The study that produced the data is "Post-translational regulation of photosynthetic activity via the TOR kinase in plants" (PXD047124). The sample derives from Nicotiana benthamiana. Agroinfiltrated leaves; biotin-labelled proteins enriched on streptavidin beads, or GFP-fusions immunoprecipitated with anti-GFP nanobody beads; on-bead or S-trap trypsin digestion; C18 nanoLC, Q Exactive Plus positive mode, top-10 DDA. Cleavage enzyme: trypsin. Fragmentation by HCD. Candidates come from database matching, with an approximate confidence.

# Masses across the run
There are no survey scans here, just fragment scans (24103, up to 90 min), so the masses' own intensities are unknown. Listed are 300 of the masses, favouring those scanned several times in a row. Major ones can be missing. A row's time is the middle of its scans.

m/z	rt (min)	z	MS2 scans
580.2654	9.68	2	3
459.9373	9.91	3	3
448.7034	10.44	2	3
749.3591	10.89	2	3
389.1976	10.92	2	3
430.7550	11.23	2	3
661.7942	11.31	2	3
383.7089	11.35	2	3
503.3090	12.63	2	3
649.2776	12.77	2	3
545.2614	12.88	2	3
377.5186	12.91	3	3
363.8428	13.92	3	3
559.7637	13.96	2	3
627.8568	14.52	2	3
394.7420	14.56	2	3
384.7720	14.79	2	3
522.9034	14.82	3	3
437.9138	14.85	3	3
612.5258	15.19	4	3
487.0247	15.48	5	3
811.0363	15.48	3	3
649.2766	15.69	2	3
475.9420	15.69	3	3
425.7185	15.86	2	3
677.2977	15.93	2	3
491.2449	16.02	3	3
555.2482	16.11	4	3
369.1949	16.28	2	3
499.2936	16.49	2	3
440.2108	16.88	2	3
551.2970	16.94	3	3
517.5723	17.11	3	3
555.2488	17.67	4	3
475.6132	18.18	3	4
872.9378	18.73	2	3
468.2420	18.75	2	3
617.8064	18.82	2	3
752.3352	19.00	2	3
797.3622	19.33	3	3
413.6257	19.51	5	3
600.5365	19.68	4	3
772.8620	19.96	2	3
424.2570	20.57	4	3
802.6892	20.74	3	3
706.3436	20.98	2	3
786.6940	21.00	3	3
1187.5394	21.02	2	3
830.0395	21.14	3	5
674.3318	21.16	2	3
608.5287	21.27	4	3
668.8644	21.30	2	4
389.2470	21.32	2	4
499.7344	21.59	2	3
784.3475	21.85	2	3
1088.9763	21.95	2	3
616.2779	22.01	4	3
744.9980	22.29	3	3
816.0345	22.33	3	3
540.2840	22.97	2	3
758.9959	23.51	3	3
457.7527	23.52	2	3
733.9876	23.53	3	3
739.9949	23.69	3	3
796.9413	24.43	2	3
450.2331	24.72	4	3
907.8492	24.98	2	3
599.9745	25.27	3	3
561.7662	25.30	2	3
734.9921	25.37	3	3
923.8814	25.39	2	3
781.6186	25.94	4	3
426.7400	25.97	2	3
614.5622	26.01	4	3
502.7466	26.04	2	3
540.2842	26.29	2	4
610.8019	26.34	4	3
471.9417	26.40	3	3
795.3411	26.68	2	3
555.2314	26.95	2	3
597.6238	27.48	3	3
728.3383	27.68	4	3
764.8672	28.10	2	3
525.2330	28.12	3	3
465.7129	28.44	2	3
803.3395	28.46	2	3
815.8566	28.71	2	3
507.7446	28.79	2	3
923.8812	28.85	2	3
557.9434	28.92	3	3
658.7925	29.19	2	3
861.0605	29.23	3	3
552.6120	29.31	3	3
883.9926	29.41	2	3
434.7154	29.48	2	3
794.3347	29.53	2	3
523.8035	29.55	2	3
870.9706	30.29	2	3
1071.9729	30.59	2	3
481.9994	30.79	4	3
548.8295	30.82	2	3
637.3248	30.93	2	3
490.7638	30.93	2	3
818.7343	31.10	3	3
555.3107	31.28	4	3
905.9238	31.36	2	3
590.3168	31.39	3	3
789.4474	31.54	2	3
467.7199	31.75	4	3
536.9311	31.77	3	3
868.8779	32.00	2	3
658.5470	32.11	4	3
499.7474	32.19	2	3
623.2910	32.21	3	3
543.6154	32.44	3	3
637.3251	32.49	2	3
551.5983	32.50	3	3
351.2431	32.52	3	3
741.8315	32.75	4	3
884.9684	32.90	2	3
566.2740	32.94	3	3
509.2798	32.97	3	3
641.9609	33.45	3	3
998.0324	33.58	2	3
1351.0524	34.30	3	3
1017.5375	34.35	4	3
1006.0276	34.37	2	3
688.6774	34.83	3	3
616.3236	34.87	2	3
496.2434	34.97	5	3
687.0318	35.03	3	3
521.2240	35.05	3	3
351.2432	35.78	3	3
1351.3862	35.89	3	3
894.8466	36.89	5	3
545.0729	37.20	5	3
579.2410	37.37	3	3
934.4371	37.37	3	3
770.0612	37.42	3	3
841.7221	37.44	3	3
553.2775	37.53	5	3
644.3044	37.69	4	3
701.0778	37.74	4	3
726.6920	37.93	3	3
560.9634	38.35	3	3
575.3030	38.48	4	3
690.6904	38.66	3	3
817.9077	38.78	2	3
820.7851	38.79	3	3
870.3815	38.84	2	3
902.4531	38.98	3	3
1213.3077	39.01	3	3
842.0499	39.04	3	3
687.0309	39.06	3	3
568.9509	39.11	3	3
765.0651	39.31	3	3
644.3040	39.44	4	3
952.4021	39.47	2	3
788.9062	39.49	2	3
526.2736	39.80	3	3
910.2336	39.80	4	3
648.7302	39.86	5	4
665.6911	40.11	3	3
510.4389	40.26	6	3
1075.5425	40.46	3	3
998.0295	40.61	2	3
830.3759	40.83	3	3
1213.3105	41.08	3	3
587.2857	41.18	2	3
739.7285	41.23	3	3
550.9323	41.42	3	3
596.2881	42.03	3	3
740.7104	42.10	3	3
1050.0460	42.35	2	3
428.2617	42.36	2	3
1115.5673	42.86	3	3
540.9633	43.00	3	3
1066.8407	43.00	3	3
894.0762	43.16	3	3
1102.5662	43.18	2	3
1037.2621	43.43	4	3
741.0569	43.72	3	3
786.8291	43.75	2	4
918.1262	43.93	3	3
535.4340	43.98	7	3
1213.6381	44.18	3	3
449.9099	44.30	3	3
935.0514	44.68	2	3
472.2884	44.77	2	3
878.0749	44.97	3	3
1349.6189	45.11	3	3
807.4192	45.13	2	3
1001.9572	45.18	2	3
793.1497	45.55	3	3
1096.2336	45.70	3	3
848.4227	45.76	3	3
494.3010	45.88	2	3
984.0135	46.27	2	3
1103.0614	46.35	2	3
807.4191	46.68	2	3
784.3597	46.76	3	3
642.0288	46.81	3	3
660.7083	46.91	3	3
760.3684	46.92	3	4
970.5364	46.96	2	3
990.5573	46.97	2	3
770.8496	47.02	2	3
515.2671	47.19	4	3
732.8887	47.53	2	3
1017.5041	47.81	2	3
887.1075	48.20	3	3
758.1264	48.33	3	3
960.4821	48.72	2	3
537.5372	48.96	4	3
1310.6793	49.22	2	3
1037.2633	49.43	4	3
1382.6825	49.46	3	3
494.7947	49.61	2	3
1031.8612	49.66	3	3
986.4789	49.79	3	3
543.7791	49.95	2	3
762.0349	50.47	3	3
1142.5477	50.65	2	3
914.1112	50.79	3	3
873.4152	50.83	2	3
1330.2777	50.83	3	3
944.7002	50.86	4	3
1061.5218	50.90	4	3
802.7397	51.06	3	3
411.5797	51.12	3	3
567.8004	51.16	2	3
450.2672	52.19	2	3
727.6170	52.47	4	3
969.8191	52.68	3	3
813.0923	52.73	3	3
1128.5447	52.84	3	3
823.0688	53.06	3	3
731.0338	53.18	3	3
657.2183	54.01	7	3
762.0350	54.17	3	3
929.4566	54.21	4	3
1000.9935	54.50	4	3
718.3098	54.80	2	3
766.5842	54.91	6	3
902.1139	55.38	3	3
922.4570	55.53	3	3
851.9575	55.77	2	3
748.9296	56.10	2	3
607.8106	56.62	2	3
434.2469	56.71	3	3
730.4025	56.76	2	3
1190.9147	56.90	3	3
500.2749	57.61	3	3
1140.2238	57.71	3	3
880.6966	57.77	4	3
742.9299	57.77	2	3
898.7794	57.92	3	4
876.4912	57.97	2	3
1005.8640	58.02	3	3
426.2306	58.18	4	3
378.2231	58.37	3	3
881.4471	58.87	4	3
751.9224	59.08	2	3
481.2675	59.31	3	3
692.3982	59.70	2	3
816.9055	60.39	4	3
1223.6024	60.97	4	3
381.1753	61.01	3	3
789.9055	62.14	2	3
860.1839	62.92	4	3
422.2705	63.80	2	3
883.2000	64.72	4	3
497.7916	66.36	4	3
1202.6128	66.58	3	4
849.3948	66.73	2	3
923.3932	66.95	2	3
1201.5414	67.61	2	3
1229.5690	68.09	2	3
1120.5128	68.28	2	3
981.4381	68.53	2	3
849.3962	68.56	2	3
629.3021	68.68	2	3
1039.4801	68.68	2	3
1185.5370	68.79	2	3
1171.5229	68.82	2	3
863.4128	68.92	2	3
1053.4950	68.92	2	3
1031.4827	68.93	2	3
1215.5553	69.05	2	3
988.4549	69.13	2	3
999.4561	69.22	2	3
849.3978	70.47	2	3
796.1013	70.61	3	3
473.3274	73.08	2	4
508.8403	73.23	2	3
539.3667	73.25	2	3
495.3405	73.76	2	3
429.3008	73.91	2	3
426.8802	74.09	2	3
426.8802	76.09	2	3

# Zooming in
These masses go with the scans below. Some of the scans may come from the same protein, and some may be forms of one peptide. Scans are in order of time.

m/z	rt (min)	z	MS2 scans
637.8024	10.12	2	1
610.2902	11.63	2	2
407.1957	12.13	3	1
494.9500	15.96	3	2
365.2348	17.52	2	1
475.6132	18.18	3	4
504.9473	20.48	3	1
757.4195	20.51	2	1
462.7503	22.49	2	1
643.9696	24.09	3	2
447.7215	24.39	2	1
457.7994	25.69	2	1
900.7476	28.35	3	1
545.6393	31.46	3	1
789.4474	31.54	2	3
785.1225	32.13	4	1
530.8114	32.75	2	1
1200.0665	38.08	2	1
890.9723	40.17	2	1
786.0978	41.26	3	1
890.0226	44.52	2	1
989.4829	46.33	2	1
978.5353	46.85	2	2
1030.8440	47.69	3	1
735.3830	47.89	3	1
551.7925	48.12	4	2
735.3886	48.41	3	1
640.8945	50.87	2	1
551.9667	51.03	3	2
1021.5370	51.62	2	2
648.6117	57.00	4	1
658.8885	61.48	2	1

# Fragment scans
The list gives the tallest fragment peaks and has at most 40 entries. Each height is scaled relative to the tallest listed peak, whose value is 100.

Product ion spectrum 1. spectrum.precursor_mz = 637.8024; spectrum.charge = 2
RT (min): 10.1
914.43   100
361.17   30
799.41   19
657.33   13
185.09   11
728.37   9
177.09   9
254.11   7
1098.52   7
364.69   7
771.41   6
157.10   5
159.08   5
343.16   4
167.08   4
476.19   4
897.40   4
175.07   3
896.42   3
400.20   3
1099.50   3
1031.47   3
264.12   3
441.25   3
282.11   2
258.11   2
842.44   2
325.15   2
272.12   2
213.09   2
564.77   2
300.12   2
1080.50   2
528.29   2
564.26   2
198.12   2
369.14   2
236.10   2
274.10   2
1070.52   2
Fragment assignments:
177.09 → y2
264.12 → y3
361.17 → y4
476.19 → y5
528.29 → b6
657.33 → b7
728.37 → b8
364.69 → b8++
799.41 → b9
400.20 → b9++
914.43 → b10
1098.52 → b12
159.08 → y2-H2O
343.16 → y4-H2O
896.42 → b10-H2O
1080.50 → b12-H2O
771.41 → a9
1070.52 → a12
157.10 → int(PS-CO)
167.08 → int(PS-H2O)
175.07 → int(SS)
185.09 → int(PS)
213.09 → int(DP)
254.11 → int(EAA-H2O)
258.11 → int(AAD)
272.12 → int(EAA)
282.11 → int(DPS-H2O)
300.12 → int(DPS)
Candidate peptides: {"RAAAASEAADPSSA": "confident, 99%"}
Protein: 50S ribosomal protein L15, chloroplastic (LOC104248610, A0A1U7YWT3, Nicotiana sylvestris)

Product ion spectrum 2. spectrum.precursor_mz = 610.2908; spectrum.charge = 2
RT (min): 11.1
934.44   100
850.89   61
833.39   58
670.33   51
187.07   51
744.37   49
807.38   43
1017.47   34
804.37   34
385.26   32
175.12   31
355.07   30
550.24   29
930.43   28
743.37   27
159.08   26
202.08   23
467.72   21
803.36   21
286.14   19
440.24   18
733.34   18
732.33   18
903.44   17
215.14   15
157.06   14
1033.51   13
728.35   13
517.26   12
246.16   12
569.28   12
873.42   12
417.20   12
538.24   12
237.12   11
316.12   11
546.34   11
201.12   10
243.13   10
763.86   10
Fragment assignments:
175.12 → y1
246.16 → y2
440.24 → y3
569.28 → y4
670.33 → y5
833.39 → y6
417.20 → y6++
934.44 → y7
467.72 → y7++
1033.51 → y8
517.26 → y8++
187.07 → b2
286.14 → b3
159.08 → a2
201.12 → int(VT)
Candidate peptides: {"DAVTYTEH(cam)AR": "likely, 75%"}
Protein: Histone H4 (LOC104249611, A0A1U7Z0C3, Nicotiana sylvestris), if the peptide is right

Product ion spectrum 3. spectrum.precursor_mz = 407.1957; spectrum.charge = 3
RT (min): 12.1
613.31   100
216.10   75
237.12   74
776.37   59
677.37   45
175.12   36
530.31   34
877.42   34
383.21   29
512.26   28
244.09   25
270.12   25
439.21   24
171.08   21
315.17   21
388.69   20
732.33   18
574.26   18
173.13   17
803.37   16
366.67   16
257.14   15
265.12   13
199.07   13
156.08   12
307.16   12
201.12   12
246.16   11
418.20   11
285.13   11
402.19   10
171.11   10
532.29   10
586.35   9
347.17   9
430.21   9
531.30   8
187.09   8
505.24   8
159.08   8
Fragment assignments:
175.12 → y1
246.16 → y2
383.21 → y3
512.26 → y4
613.31 → y5
307.16 → y5++
776.37 → y6
388.69 → y6++
877.42 → y7
439.21 → y7++
244.09 → b2
430.21 → y7-H2O++
216.10 → a2
171.11 → int(AV)
173.13 → int(VT-CO)
201.12 → int(VT)
237.12 → int(TY-CO)
265.12 → int(TY)
Candidate peptides: {"(cam)-DAVTYTEHAR": "possible, 60%", "D(cam)AVTYTEHAR": "unlikely, 10%"}
Protein: Histone H4 (LOC104249611, A0A1U7Z0C3, Nicotiana sylvestris), if the peptide is right

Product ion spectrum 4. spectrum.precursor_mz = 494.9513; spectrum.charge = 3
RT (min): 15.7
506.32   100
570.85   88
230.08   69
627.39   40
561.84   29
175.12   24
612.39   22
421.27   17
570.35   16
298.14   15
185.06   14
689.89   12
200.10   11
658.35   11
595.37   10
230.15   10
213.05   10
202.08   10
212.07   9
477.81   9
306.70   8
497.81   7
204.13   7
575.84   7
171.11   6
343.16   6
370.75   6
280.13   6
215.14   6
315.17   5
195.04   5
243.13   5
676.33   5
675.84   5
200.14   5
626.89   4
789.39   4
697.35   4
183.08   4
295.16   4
Fragment assignments:
175.12 → y1
612.39 → y5
306.70 → y5++
370.75 → y6++
421.27 → y7++
477.81 → y8++
506.32 → y9++
570.85 → y10++
627.39 → y11++
230.08 → b2
343.16 → b3
595.37 → y5-NH3
497.81 → y9-NH3++
561.84 → y10-H2O++
212.07 → b2-H2O
213.05 → b2-NH3
202.08 → a2
315.17 → a3
171.11 → int(GI)
215.14 → int(IT)
230.15 → int(TK)
243.13 → int(IQ(deam))
Candidate peptides: {"DNIQ(deam)GITKPAIRR": "confident, 99%"}
Protein: Histone H4 (LOC104249611, A0A1U7Z0C3, Nicotiana sylvestris)

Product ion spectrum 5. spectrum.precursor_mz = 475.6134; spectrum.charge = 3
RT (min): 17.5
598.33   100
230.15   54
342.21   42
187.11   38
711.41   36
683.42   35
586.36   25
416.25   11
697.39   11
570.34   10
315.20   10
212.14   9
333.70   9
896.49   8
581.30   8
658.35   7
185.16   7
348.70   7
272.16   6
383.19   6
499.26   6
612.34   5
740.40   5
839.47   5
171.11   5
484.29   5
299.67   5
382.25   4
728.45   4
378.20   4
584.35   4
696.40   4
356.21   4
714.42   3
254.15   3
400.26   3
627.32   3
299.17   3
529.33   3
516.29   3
Fragment assignments:
187.11 → y2
315.20 → y3
416.25 → y4
529.33 → y5
586.36 → y6
714.42 → y7
484.29 → b4
598.33 → b5
299.67 → b5++
711.41 → b6
356.21 → b6++
839.47 → b7
896.49 → b8
696.40 → y7-H2O
697.39 → y7-NH3
348.70 → y7-H2O++
581.30 → b5-NH3
185.16 → a2
570.34 → a5
683.42 → a6
171.11 → int(GI)
212.14 → int(TK-H2O)
230.15 → int(TK)
254.15 → int(GIT-H2O)
272.16 → int(GIT)
299.17 → int(IQG)
499.26 → int(LRDN)
Candidate peptides: {"VLRDNIQGITKPA": "confident, 99%"}
Protein: Histone H4 (LOC104249611, A0A1U7Z0C3, Nicotiana sylvestris)

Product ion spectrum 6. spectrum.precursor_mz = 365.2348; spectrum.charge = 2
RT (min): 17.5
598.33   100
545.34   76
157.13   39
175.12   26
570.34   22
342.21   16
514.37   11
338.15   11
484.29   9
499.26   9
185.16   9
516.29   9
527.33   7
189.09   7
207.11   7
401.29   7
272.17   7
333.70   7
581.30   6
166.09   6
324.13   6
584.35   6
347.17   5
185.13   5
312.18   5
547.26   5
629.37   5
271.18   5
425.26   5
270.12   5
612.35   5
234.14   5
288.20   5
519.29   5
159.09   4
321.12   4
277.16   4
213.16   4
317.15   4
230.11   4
Fragment assignments:
175.12 → y1
288.20 → y2
401.29 → y3
545.34 → y5
185.13 → b2
271.18 → y2-NH3
527.33 → y5-H2O
157.13 → a2
Candidate peptides: {"AIGSLIR": "likely, 70%", "ALSLGIR": "unlikely, 20%"}
Protein: Translational activator GCN1 isoform X1 (LOC104225374, A0A1U7WMG3, Nicotiana sylvestris), if the peptide is right

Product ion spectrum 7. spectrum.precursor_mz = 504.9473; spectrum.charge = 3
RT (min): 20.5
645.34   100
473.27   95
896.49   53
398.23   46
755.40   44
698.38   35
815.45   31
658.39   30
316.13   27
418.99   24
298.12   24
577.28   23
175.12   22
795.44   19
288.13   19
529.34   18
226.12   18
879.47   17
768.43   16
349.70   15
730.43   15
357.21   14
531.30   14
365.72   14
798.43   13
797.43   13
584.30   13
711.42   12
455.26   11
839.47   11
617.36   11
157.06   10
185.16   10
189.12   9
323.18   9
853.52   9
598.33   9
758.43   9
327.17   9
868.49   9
Fragment assignments:
473.27 → y5
698.38 → y7
349.70 → y7++
755.40 → y8
868.49 → y9
531.30 → b4
645.34 → b5
323.18 → b5++
758.43 → b6
815.45 → b7
455.26 → y5-H2O
584.30 → y6-NH3
798.43 → b7-NH3
730.43 → a6
226.12 → int(PQ)
327.17 → int(PGAT)
Candidate peptides: {"FRLNNLGPQPGATK": "probable, 90%"}
Protein: 50S ribosomal protein L15, chloroplastic (LOC104248610, A0A1U7YWT3, Nicotiana sylvestris)

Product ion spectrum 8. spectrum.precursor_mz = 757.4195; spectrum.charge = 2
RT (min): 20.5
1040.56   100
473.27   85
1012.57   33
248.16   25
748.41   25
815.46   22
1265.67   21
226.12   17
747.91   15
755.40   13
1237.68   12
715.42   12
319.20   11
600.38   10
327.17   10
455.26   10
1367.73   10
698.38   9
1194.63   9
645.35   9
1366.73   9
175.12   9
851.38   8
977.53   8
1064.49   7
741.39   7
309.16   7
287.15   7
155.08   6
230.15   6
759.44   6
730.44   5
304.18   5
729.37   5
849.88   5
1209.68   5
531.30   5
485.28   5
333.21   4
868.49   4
Fragment assignments:
248.16 → y2
319.20 → y3
473.27 → y5
698.38 → y7
755.40 → y8
868.49 → y9
304.18 → b2
531.30 → b4
645.35 → b5
815.46 → b7
1040.56 → b9
1194.63 → b11
1265.67 → b12
1366.73 → b13
230.15 → y2-H2O
455.26 → y5-H2O
287.15 → b2-NH3
1012.57 → a9
1237.68 → a12
747.91 → precursor-H2O++
748.41 → precursor-NH3++
155.08 → int(GP)
226.12 → int(PQ)
327.17 → int(PGAT)
1367.73 → b13 M+1
Candidate peptides: {"FRLNNLGPQPGATK selected as M+1": "confident, 99%"}
Protein: 50S ribosomal protein L15, chloroplastic (LOC104248610, A0A1U7YWT3, Nicotiana sylvestris)

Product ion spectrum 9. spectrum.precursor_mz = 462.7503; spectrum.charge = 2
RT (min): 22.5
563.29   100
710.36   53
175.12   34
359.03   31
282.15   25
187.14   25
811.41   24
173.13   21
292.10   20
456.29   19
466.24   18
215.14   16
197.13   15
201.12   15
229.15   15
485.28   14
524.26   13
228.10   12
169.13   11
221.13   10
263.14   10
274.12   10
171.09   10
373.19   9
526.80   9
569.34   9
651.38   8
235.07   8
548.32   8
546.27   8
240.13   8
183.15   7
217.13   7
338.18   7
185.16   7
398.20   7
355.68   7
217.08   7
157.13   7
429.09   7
Fragment assignments:
175.12 → y1
466.24 → y3
563.29 → y4
282.15 → y4++
710.36 → y5
355.68 → y5++
811.41 → y6
215.14 → b2
546.27 → y4-NH3
197.13 → b2-H2O
187.14 → a2
Candidate peptides: {"LTFPYQR": "confident, 98%"}
Protein: Translational activator GCN1 isoform X1 (LOC104225374, A0A1U7WMG3, Nicotiana sylvestris)

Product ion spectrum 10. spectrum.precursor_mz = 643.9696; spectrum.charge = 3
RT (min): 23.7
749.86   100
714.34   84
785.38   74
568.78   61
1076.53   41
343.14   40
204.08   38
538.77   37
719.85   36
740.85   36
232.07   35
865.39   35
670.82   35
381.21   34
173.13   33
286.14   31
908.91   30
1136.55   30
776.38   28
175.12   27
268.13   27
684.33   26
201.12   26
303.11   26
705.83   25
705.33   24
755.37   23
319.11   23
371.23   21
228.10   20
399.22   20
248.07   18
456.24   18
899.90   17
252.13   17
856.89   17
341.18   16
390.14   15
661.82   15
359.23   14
Fragment assignments: no assignments
Candidate peptides: no peptide assigned

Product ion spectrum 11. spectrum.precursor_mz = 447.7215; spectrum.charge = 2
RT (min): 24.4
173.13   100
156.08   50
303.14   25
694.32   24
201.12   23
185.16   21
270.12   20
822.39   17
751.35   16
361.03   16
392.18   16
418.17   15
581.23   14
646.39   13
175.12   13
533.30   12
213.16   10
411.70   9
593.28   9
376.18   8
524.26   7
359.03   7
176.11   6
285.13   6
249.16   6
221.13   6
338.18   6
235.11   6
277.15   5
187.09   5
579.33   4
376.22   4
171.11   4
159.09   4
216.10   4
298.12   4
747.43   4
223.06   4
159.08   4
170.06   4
Fragment assignments:
156.08 → y1
303.14 → y2
418.17 → y3
581.23 → y4
694.32 → y5
201.12 → b2
285.13 → y2-H2O
173.13 → a2
185.16 → int(VL-CO)
213.16 → int(VL)
249.16 → int(LY-CO)
277.15 → int(LY)
376.22 → int(VLY)
392.18 → int(LYD)
Candidate peptides: {"TVLYDFH": "confident, 99%"}
Protein: Aminomethyltransferase (LOC104231511, A0A1U7X8P5, Nicotiana sylvestris)

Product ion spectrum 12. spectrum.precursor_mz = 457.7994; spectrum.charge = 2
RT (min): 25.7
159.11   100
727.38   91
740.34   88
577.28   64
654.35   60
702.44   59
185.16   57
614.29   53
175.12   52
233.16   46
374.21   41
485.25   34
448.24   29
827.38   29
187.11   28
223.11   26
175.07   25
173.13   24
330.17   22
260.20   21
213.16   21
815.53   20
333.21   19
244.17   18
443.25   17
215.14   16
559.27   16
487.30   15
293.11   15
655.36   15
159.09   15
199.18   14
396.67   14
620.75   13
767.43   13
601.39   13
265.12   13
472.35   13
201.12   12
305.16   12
Fragment assignments:
260.20 → y2
472.35 → y4
601.39 → y5
702.44 → y6
815.53 → y7
213.16 → b2
443.25 → b4
185.16 → a2
Candidate peptides: {"VLTEVLLK": "probable, 90%"}
Protein: Uncharacterized protein LOC104214101 isoform X1 (LOC104214101, A0A1U7VJK1, Nicotiana sylvestris)

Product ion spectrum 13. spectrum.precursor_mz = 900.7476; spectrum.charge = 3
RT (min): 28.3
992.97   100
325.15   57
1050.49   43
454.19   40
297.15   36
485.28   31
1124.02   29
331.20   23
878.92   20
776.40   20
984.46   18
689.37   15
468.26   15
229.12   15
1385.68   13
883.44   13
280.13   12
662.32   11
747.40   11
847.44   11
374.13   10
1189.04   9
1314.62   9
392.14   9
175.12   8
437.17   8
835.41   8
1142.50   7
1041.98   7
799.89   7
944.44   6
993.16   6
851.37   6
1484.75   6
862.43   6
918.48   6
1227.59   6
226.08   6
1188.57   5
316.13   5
Fragment assignments:
331.20 → y3
747.40 → y7
862.43 → y8
1227.59 → y11
1314.62 → y12
1385.68 → y13
1484.75 → y14
799.89 → y15++
835.41 → y16++
878.92 → y17++
944.44 → y18++
992.97 → y19++
1050.49 → y20++
1124.02 → y21++
226.08 → b2
325.15 → b3
454.19 → b4
984.46 → y19-NH3++
1041.98 → y20-NH3++
437.17 → b4-NH3
297.15 → a3
229.12 → int(VE)
316.13 → int(PMS)
374.13 → int(EFD-H2O)
392.14 → int(EFD)
Candidate peptides: {"(pyro)-QNVEFDPMSANVASHEVDSSNKPSK": "confident, 99%"}
Protein: Uncharacterized protein LOC104222840 isoform X1 (LOC104222840, A0A1U7W5I1, Nicotiana sylvestris)

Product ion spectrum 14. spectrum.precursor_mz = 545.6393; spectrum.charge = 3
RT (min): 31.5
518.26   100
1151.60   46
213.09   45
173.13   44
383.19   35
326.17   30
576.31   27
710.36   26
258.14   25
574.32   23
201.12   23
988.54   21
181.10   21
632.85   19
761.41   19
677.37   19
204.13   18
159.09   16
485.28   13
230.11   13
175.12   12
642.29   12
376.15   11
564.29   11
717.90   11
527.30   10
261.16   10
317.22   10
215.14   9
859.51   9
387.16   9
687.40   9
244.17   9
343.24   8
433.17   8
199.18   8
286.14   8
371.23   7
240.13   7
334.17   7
Fragment assignments: no assignments
Candidate peptides: not identified

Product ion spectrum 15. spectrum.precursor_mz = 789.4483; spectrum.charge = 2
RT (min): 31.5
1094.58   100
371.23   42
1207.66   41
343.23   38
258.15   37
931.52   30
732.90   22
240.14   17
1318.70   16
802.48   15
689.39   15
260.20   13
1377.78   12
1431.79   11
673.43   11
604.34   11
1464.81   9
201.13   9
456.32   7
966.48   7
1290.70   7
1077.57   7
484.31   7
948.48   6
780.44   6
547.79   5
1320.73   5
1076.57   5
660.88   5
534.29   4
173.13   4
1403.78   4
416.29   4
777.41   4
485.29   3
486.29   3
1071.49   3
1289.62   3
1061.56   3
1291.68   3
Fragment assignments:
260.20 → y2
416.29 → y4
673.43 → y6
802.48 → y7
931.52 → y8
1094.58 → y9
547.79 → y9++
1207.66 → y10
604.34 → y10++
660.88 → y11++
1377.78 → y12
689.39 → y12++
1464.81 → y13
732.90 → y13++
258.15 → b3
371.23 → b4
484.31 → b5
1318.70 → b12
1431.79 → b13
1076.57 → y9-H2O
1077.57 → y9-NH3
343.23 → a4
456.32 → a5
1290.70 → a12
780.44 → precursor-H2O++
Candidate peptides: {"ISGLIYEETRGVLK": "confident, 99%"}
Protein: Histone H4 (LOC104249611, A0A1U7Z0C3, Nicotiana sylvestris)

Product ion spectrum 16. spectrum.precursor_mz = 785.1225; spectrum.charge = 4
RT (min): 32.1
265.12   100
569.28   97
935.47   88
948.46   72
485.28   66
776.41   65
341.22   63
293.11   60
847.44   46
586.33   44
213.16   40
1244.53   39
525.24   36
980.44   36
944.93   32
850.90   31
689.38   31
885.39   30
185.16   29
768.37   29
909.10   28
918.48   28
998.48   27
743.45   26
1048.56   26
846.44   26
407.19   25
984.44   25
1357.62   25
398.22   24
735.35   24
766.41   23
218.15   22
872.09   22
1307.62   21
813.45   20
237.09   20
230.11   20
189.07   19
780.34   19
Fragment assignments:
218.15 → y2
735.35 → y7
935.47 → y9
1048.56 → y10
1307.62 → y23++
872.09 → y23+++
948.46 → y25+++
293.11 → b2
265.12 → a2
Candidate peptides: {"YETQNESEDIKEQLENHISISSVDEAK selected as M+2": "possible, 60%"}
Protein: Uncharacterized protein LOC104222647 (LOC104222647, A0A1U7WC08, Nicotiana sylvestris), if the peptide is right

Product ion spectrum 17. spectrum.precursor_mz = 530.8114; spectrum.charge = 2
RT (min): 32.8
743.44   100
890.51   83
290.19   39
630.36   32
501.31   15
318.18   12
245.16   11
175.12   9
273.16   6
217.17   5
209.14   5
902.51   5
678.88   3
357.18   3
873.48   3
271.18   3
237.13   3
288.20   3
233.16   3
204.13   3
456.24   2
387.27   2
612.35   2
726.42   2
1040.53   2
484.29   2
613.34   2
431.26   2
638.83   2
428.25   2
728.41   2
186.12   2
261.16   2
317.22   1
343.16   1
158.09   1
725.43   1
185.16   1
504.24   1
Fragment assignments:
175.12 → y1
288.20 → y2
387.27 → y3
501.31 → y4
630.36 → y5
743.44 → y6
890.51 → y7
318.18 → b2
431.26 → b3
158.09 → y1-NH3
271.18 → y2-NH3
484.29 → y4-NH3
612.35 → y5-H2O
725.43 → y6-H2O
873.48 → y7-NH3
290.19 → a2
233.16 → int(FL-CO)
261.16 → int(FL)
343.16 → int(ENV)
357.18 → int(LEN)
456.24 → int(LENV)
504.24 → int(FLEN)
Candidate peptides: {"(cam)-IFLENVIR": "probable, 85%"}
Protein: Histone H4 (LOC104249611, A0A1U7Z0C3, Nicotiana sylvestris)

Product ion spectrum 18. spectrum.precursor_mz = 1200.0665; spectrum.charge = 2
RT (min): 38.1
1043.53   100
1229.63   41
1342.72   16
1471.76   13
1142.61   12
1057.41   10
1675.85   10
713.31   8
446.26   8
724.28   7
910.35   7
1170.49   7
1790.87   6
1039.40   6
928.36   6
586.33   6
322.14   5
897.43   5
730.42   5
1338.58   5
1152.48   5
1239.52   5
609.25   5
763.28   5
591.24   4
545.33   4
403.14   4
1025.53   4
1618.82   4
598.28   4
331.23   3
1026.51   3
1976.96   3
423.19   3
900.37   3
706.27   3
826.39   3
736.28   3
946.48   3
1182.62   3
Fragment assignments:
331.23 → y3
446.26 → y4
545.33 → y5
730.42 → y7
946.48 → y9
1043.53 → y10
1142.61 → y11
1229.63 → y12
1342.72 → y13
1471.76 → y14
1618.82 → y15
1675.85 → y16
1790.87 → y17
1976.96 → y19
322.14 → b3
423.19 → b4
609.25 → b6
724.28 → b7
928.36 → b9
1057.41 → b10
1170.49 → b11
1025.53 → y10-H2O
1026.51 → y10-NH3
591.24 → b6-H2O
706.27 → b7-H2O
763.28 → b8-H2O
910.35 → b9-H2O
1039.40 → b10-H2O
1152.48 → b11-H2O
1239.52 → b12-H2O
1338.58 → b13-H2O
900.37 → a9
403.14 → int(TGED)
598.28 → int(PSENAV)
Candidate peptides: {"TGYTGEDGFEISVPSENAVDLAK": "confident, 99%"}
Protein: Aminomethyltransferase (LOC104231511, A0A1U7X8P5, Nicotiana sylvestris)

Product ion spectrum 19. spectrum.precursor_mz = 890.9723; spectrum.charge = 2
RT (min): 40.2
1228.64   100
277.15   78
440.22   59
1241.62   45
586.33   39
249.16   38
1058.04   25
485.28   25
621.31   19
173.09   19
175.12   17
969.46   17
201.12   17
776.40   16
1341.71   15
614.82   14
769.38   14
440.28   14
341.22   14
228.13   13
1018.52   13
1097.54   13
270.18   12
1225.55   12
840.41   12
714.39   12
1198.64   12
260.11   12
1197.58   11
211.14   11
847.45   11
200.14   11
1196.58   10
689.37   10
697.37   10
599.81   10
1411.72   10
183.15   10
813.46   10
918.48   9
Fragment assignments:
1228.64 → y11
614.82 → y11++
1341.71 → y12
277.15 → b2
440.22 → b3
249.16 → a2
Candidate peptides: {"IYYLPLSDEQVAEKL": "likely, 80%"}
Protein: Uncharacterized protein LOC104222647 (LOC104222647, A0A1U7WC08, Nicotiana sylvestris), if the peptide is right

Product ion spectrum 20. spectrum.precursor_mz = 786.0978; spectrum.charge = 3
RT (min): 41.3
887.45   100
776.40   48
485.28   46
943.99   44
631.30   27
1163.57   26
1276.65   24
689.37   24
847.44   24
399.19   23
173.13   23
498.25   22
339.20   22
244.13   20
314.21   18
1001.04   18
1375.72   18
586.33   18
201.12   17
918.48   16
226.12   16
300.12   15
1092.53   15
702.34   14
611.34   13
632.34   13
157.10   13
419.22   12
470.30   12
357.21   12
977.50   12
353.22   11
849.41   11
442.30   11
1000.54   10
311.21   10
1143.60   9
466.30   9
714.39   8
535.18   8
Fragment assignments:
419.22 → y4
631.30 → y6
702.34 → y7
849.41 → y8
977.50 → y9
1092.53 → y10
1163.57 → y11
1276.65 → y12
1375.72 → y13
887.45 → y17++
943.99 → y18++
1000.54 → y19++
157.10 → b2
244.13 → b3
357.21 → b4
226.12 → b3-H2O
339.20 → b4-H2O
173.13 → int(SL-CO)
201.12 → int(SL)
300.12 → int(PSD)
314.21 → int(SLL)
399.19 → int(PSDV)
498.25 → int(PSDVV)
611.34 → int(PSDVVI)
1001.04 → y19++ M+1
Candidate peptides: {"GVSLLLPSDVVIADKFAPDANSK": "confident, 99%"}
Protein: Phosphoglycerate kinase, chloroplastic (Q42961, Nicotiana tabacum)

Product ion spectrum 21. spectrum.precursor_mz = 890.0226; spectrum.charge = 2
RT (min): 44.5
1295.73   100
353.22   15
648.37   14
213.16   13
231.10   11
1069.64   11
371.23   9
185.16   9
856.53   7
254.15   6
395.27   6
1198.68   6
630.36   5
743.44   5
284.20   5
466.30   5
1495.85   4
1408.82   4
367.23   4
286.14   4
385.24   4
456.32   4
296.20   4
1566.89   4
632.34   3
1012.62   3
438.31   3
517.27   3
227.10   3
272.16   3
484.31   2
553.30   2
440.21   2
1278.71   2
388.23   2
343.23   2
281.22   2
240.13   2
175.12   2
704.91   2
Fragment assignments:
175.12 → y1
388.23 → y3
517.27 → y4
630.36 → y5
743.44 → y6
856.53 → y7
1012.62 → y9
1069.64 → y10
1198.68 → y11
1295.73 → y12
648.37 → y12++
1408.82 → y13
704.91 → y13++
1495.85 → y14
1566.89 → y15
213.16 → b2
284.20 → b3
371.23 → b4
484.31 → b5
1278.71 → y12-NH3
353.22 → b4-H2O
466.30 → b5-H2O
185.16 → a2
343.23 → a4
456.32 → a5
227.10 → int(PE)
254.15 → int(ASL-H2O)
272.16 → int(ASL)
440.21 → int(PEGGV)
553.30 → int(PEGGVL)
Candidate peptides: {"LVASLPEGGVLLLENVR": "confident, 99%"}
Protein: Phosphoglycerate kinase, chloroplastic (Q42961, Nicotiana tabacum)

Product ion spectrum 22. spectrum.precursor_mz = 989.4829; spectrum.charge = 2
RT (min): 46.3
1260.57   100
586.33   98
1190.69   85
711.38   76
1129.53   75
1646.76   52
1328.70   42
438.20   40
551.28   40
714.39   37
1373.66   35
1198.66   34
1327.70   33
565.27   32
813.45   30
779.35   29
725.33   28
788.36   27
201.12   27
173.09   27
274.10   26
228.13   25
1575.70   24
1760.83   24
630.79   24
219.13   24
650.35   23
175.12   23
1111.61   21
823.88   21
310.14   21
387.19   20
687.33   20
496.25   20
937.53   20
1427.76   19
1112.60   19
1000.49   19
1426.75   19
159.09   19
Fragment assignments:
219.13 → y2
173.09 → b2
496.25 → b5
1000.49 → b9
1129.53 → b10
565.27 → b10++
1260.57 → b11
630.79 → b11++
1373.66 → b12
687.33 → b12++
1575.70 → b14
788.36 → b14++
1646.76 → b15
823.88 → b15++
201.12 → y2-H2O
779.35 → b14-H2O++
274.10 → int(SDA)
387.19 → int(ISDA)
Candidate peptides: {"TASVHPPYFEMISDAIVT": "confident, 99%"}
Protein: Histone H1-like (LOC104247469, A0A1U7YSJ5, Nicotiana sylvestris)

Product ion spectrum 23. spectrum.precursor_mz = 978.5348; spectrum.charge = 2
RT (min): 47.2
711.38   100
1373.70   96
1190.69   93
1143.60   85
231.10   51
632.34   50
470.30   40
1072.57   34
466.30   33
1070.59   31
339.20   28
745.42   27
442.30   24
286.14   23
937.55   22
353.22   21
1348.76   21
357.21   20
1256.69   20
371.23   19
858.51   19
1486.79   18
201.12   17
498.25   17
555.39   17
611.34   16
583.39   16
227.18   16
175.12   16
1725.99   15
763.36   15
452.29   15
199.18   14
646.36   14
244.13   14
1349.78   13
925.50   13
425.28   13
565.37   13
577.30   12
Compared with scan 20, this peptide measures about 400.22 Da lighter. Shared peaks include scan 20's b3 and b4. Shifted by that mass: scan 20's y9 to 577.30 (y5 here), y11 to 763.36 (y7 here).
Fragment assignments:
231.10 → y2
577.30 → y5
763.36 → y7
1373.70 → y13
1486.79 → y14
244.13 → b3
357.21 → b4
470.30 → b5
583.39 → b6
1725.99 → b17
339.20 → b4-H2O
452.29 → b5-H2O
565.37 → b6-H2O
442.30 → a5
555.39 → a6
498.25 → int(PSDVV)
611.34 → int(PSDVVI)
Candidate peptides: {"GVSLLLPSDVVIADKFAPD": "probable, 90%"}
Protein: Phosphoglycerate kinase, chloroplastic (Q42961, Nicotiana tabacum)

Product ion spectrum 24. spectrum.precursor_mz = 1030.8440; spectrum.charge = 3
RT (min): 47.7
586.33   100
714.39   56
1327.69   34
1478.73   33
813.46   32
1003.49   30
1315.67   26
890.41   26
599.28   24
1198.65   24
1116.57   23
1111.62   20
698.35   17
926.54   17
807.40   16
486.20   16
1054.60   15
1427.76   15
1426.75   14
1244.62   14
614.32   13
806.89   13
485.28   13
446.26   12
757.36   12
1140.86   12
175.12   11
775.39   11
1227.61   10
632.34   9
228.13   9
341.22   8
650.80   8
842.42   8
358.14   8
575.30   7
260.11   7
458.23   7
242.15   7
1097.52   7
Fragment assignments:
446.26 → y4
575.30 → y5
775.39 → y7
890.41 → y8
1003.49 → y9
1116.57 → y10
1244.62 → y11
1315.67 → y12
1478.73 → y13
614.32 → b6
842.42 → b8
650.80 → b13++
757.36 → b15++
806.89 → b16++
1227.61 → y11-NH3
807.40 → b16++ M+1
Candidate peptides: {"IGEADKDLGNTEGVNVYAQLIDEAEGLEK": "probable, 90%"}
Protein: Importin subunit alpha (LOC104236794, A0A1U7XRK2, Nicotiana sylvestris)

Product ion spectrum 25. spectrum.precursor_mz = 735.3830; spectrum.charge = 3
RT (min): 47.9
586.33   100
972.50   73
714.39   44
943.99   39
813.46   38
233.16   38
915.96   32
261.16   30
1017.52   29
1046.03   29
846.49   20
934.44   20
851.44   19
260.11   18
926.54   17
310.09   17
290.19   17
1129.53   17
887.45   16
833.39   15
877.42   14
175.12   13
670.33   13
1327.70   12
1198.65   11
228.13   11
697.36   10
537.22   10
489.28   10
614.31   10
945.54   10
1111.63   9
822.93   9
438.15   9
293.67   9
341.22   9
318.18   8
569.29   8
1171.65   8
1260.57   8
Fragment assignments:
175.12 → y1
670.33 → y5
833.39 → y6
934.44 → y7
851.44 → y14++
915.96 → y15++
972.50 → y16++
1046.03 → y17++
261.16 → b2
1171.65 → b10
586.33 → b10++
233.16 → a2
Candidate peptides: {"IFLENVIRDAVTYTEH(cam)AR": "possible, 60%", "IFLENVIRDAVTYTE(cam)HAR": "unlikely, 15%"}
Protein: Histone H4 (LOC104249611, A0A1U7Z0C3, Nicotiana sylvestris), if the peptide is right

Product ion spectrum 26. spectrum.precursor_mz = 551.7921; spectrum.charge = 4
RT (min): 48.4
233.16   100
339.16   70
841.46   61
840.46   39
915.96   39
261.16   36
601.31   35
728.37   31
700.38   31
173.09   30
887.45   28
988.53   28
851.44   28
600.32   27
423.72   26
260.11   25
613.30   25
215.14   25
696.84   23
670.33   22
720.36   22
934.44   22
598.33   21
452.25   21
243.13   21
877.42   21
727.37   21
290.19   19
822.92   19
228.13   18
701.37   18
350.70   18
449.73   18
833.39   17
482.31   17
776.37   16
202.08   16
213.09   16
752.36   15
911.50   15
Fragment assignments:
670.33 → y5
833.39 → y6
934.44 → y7
851.44 → y14++
915.96 → y15++
261.16 → b2
233.16 → a2
Candidate peptides: {"IFLENVIRDAVTYTEH(cam)AR": "unlikely, 30%", "IFLENVIRDAVTYTE(cam)HAR": "unlikely, 5%"}
Protein: Histone H4 (LOC104249611, A0A1U7Z0C3, Nicotiana sylvestris), if the peptide is right

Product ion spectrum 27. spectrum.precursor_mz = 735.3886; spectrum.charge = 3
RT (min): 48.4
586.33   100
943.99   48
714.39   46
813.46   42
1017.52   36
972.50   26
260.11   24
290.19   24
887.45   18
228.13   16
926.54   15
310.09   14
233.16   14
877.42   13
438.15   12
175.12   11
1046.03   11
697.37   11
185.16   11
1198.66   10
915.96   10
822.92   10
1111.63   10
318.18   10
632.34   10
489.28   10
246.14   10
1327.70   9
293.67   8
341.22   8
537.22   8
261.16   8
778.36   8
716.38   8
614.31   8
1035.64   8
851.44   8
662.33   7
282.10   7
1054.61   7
Fragment assignments:
175.12 → y1
877.42 → y7
716.38 → y12++
822.92 → y14++
887.45 → y15++
943.99 → y16++
1017.52 → y17++
318.18 → b2
290.19 → a2
Candidate peptides: {"(cam)-IFLENVIRDAVTYTEHAR": "unlikely, 35%"}
Protein: Histone H4 (LOC104249611, A0A1U7Z0C3, Nicotiana sylvestris), if the peptide is right

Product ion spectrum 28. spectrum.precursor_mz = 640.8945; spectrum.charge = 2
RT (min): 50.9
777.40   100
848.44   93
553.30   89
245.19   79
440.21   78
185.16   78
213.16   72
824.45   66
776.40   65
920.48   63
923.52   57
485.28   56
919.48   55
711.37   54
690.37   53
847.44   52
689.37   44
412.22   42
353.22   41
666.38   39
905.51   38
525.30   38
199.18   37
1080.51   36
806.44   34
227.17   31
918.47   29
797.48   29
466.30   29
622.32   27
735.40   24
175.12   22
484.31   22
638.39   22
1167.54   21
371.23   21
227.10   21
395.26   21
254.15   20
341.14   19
Relative to scan 21, the neutral mass is about 498.26 Da lighter. Recurring here: scan 21's b2, b4 and b5. Moved by the same mass: scan 21's y6 to 245.19 (y2 here), y12 to 797.48 (y8 here).
Fragment assignments:
245.19 → y2
797.48 → y8
213.16 → b2
371.23 → b4
484.31 → b5
824.45 → b9
923.52 → b10
227.17 → y2-H2O
353.22 → b4-H2O
466.30 → b5-H2O
806.44 → b9-H2O
905.51 → b10-H2O
185.16 → a2
341.14 → int(PEGG)
440.21 → int(PEGGV)
553.30 → int(PEGGVL)
Candidate peptides: {"LVASLPEGGVLLL": "confident, 99%"}
Protein: Phosphoglycerate kinase, chloroplastic (Q42961, Nicotiana tabacum)

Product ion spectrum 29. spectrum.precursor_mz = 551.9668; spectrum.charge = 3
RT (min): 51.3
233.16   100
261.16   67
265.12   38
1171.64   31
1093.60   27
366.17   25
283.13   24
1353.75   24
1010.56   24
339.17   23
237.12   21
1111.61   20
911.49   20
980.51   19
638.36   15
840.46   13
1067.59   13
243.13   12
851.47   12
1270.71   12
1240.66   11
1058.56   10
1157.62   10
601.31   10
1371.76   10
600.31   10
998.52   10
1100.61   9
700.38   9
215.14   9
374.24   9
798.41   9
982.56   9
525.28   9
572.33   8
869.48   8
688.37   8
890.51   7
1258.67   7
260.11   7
Fragment assignments:
283.13 → y2
261.16 → b2
374.24 → b3
1100.61 → b9
1171.64 → b10
1270.71 → b11
1371.76 → b12
265.12 → y2-H2O
366.17 → y3-H2O
688.37 → y12-H2O++
1353.75 → b12-H2O
233.16 → a2
215.14 → int(LE-CO)
243.13 → int(LE)
Candidate peptides: {"IFLENVIRDAVTYT": "probable, 85%"}
Protein: Histone H4 (LOC104249611, A0A1U7Z0C3, Nicotiana sylvestris)

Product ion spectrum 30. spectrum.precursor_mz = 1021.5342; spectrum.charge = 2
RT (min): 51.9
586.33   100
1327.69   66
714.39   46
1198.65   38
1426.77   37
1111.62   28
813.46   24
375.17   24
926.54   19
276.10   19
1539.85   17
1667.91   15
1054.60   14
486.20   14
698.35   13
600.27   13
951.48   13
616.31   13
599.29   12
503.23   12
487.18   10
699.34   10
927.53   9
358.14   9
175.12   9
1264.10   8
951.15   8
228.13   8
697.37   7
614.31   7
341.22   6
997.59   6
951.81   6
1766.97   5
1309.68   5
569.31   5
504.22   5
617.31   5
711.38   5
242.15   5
Fragment assignments: no assignments
Candidate peptides: no confident match

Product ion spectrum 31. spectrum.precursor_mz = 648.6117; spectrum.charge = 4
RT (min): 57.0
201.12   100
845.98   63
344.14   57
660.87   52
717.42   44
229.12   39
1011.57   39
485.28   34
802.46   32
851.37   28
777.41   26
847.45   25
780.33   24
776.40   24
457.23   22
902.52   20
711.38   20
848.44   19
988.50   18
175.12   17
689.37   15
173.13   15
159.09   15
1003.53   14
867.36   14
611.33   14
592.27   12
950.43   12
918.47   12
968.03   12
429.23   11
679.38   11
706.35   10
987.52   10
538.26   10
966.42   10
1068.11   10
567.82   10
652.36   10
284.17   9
Fragment assignments:
284.17 → y2
567.82 → y10++
611.33 → y11++
660.87 → y12++
717.42 → y13++
802.46 → y15++
845.98 → y16++
902.52 → y17++
968.03 → y18++
1011.57 → y19++
1068.11 → y20++
229.12 → b2
344.14 → b3
457.23 → b4
988.50 → b9
652.36 → y12-NH3++
847.45 → b16-NH3++
201.12 → a2
429.23 → a4
Candidate peptides: {"DLDLISMLSGLLVSRPVNSPLSHK": "confident, 99%"}
Protein: Uncharacterized protein LOC104233745 isoform X1 (LOC104233745, A0A1U7XEV8, Nicotiana sylvestris)

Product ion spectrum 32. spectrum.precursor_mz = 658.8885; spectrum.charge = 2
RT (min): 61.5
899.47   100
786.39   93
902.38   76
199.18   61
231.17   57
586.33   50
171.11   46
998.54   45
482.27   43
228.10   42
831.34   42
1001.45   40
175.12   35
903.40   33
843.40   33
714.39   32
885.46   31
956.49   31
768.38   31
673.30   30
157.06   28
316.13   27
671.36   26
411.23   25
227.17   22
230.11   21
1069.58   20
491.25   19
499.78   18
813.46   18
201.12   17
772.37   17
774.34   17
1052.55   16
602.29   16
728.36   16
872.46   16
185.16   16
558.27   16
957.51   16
Fragment assignments: no assignments
Candidate peptides: no peptide assigned

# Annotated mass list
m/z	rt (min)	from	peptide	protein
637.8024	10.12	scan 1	RAAAASEAADPSSA	50S ribosomal protein L15, chloroplastic (A0A1U7YWT3)
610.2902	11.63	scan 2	DAVTYTEH(cam)AR (uncertain)	Histone H4 (A0A1U7Z0C3), if the peptide is right
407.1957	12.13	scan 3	(cam)-DAVTYTEHAR (uncertain)	Histone H4 (A0A1U7Z0C3), if the peptide is right
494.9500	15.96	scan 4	DNIQ(deam)GITKPAIRR	Histone H4 (A0A1U7Z0C3)
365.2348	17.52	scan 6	AIGSLIR (uncertain)	Translational activator GCN1 isoform X1 (A0A1U7WMG3), if the peptide is right
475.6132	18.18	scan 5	VLRDNIQGITKPA	Histone H4 (A0A1U7Z0C3)
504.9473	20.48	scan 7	FRLNNLGPQPGATK	50S ribosomal protein L15, chloroplastic (A0A1U7YWT3)
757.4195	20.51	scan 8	FRLNNLGPQPGATK selected as M+1	50S ribosomal protein L15, chloroplastic (A0A1U7YWT3)
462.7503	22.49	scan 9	LTFPYQR	Translational activator GCN1 isoform X1 (A0A1U7WMG3)
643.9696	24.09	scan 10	unknown	-
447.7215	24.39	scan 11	TVLYDFH	Aminomethyltransferase (A0A1U7X8P5)
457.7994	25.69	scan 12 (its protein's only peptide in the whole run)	VLTEVLLK	Uncharacterized protein LOC104214101 isoform X1 (A0A1U7VJK1) (rests on one peptide)
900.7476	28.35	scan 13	(pyro)-QNVEFDPMSANVASHEVDSSNKPSK	Uncharacterized protein LOC104222840 isoform X1 (A0A1U7W5I1)
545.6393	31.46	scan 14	unknown	-
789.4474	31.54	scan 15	ISGLIYEETRGVLK	Histone H4 (A0A1U7Z0C3)
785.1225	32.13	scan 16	YETQNESEDIKEQLENHISISSVDEAK selected as M+2 (uncertain)	Uncharacterized protein LOC104222647 (A0A1U7WC08), if the peptide is right
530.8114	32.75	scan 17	(cam)-IFLENVIR	Histone H4 (A0A1U7Z0C3)
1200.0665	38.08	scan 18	TGYTGEDGFEISVPSENAVDLAK	Aminomethyltransferase (A0A1U7X8P5)
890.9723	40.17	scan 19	IYYLPLSDEQVAEKL (uncertain)	Uncharacterized protein LOC104222647 (A0A1U7WC08), if the peptide is right
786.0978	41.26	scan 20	GVSLLLPSDVVIADKFAPDANSK	Phosphoglycerate kinase, chloroplastic (Q42961)
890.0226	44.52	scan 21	LVASLPEGGVLLLENVR	Phosphoglycerate kinase, chloroplastic (Q42961)
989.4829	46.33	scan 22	TASVHPPYFEMISDAIVT	Histone H1-like (A0A1U7YSJ5)
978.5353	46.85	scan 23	GVSLLLPSDVVIADKFAPD	Phosphoglycerate kinase, chloroplastic (Q42961)
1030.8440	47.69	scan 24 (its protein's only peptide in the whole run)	IGEADKDLGNTEGVNVYAQLIDEAEGLEK	Importin subunit alpha (A0A1U7XRK2) (rests on one peptide)
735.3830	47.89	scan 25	IFLENVIRDAVTYTEH(cam)AR (uncertain)	Histone H4 (A0A1U7Z0C3), if the peptide is right
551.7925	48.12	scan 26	IFLENVIRDAVTYTEH(cam)AR (only a guess)	Histone H4 (A0A1U7Z0C3), if the peptide is right
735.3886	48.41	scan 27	(cam)-IFLENVIRDAVTYTEHAR (only a guess)	Histone H4 (A0A1U7Z0C3), if the peptide is right
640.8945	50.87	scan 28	LVASLPEGGVLLL	Phosphoglycerate kinase, chloroplastic (Q42961)
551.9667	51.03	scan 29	IFLENVIRDAVTYT	Histone H4 (A0A1U7Z0C3)
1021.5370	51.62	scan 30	unknown	-
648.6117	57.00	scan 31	DLDLISMLSGLLVSRPVNSPLSHK	Uncharacterized protein LOC104233745 isoform X1 (A0A1U7XEV8)
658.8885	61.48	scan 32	unknown	-

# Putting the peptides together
- Scans 1, 7 and 8: 2 peptides of 50S ribosomal protein L15, chloroplastic (LOC104248610, A0A1U7YWT3, Nicotiana sylvestris). These scans cover residues 73-86 and 254-267 of its 267 residues.
- Scans 4, 5, 15, 17 and 29: 5 peptides of Histone H4 (LOC104249611, A0A1U7Z0C3, Nicotiana sylvestris). These scans cover residues 22-37 and 47-74 of its 311 residues. Scans 2, 3, 25, 26 and 27 may belong here too.
- Scans 11 and 18: 2 peptides of Aminomethyltransferase (LOC104231511, A0A1U7X8P5, Nicotiana sylvestris). These scans cover residues 38-44 and 225-247 of its 406 residues.
- Scans 20, 21, 23 and 28: 4 peptides of Phosphoglycerate kinase, chloroplastic (Q42961, Nicotiana tabacum). These scans cover residues 180-196 and 336-358 of its 481 residues.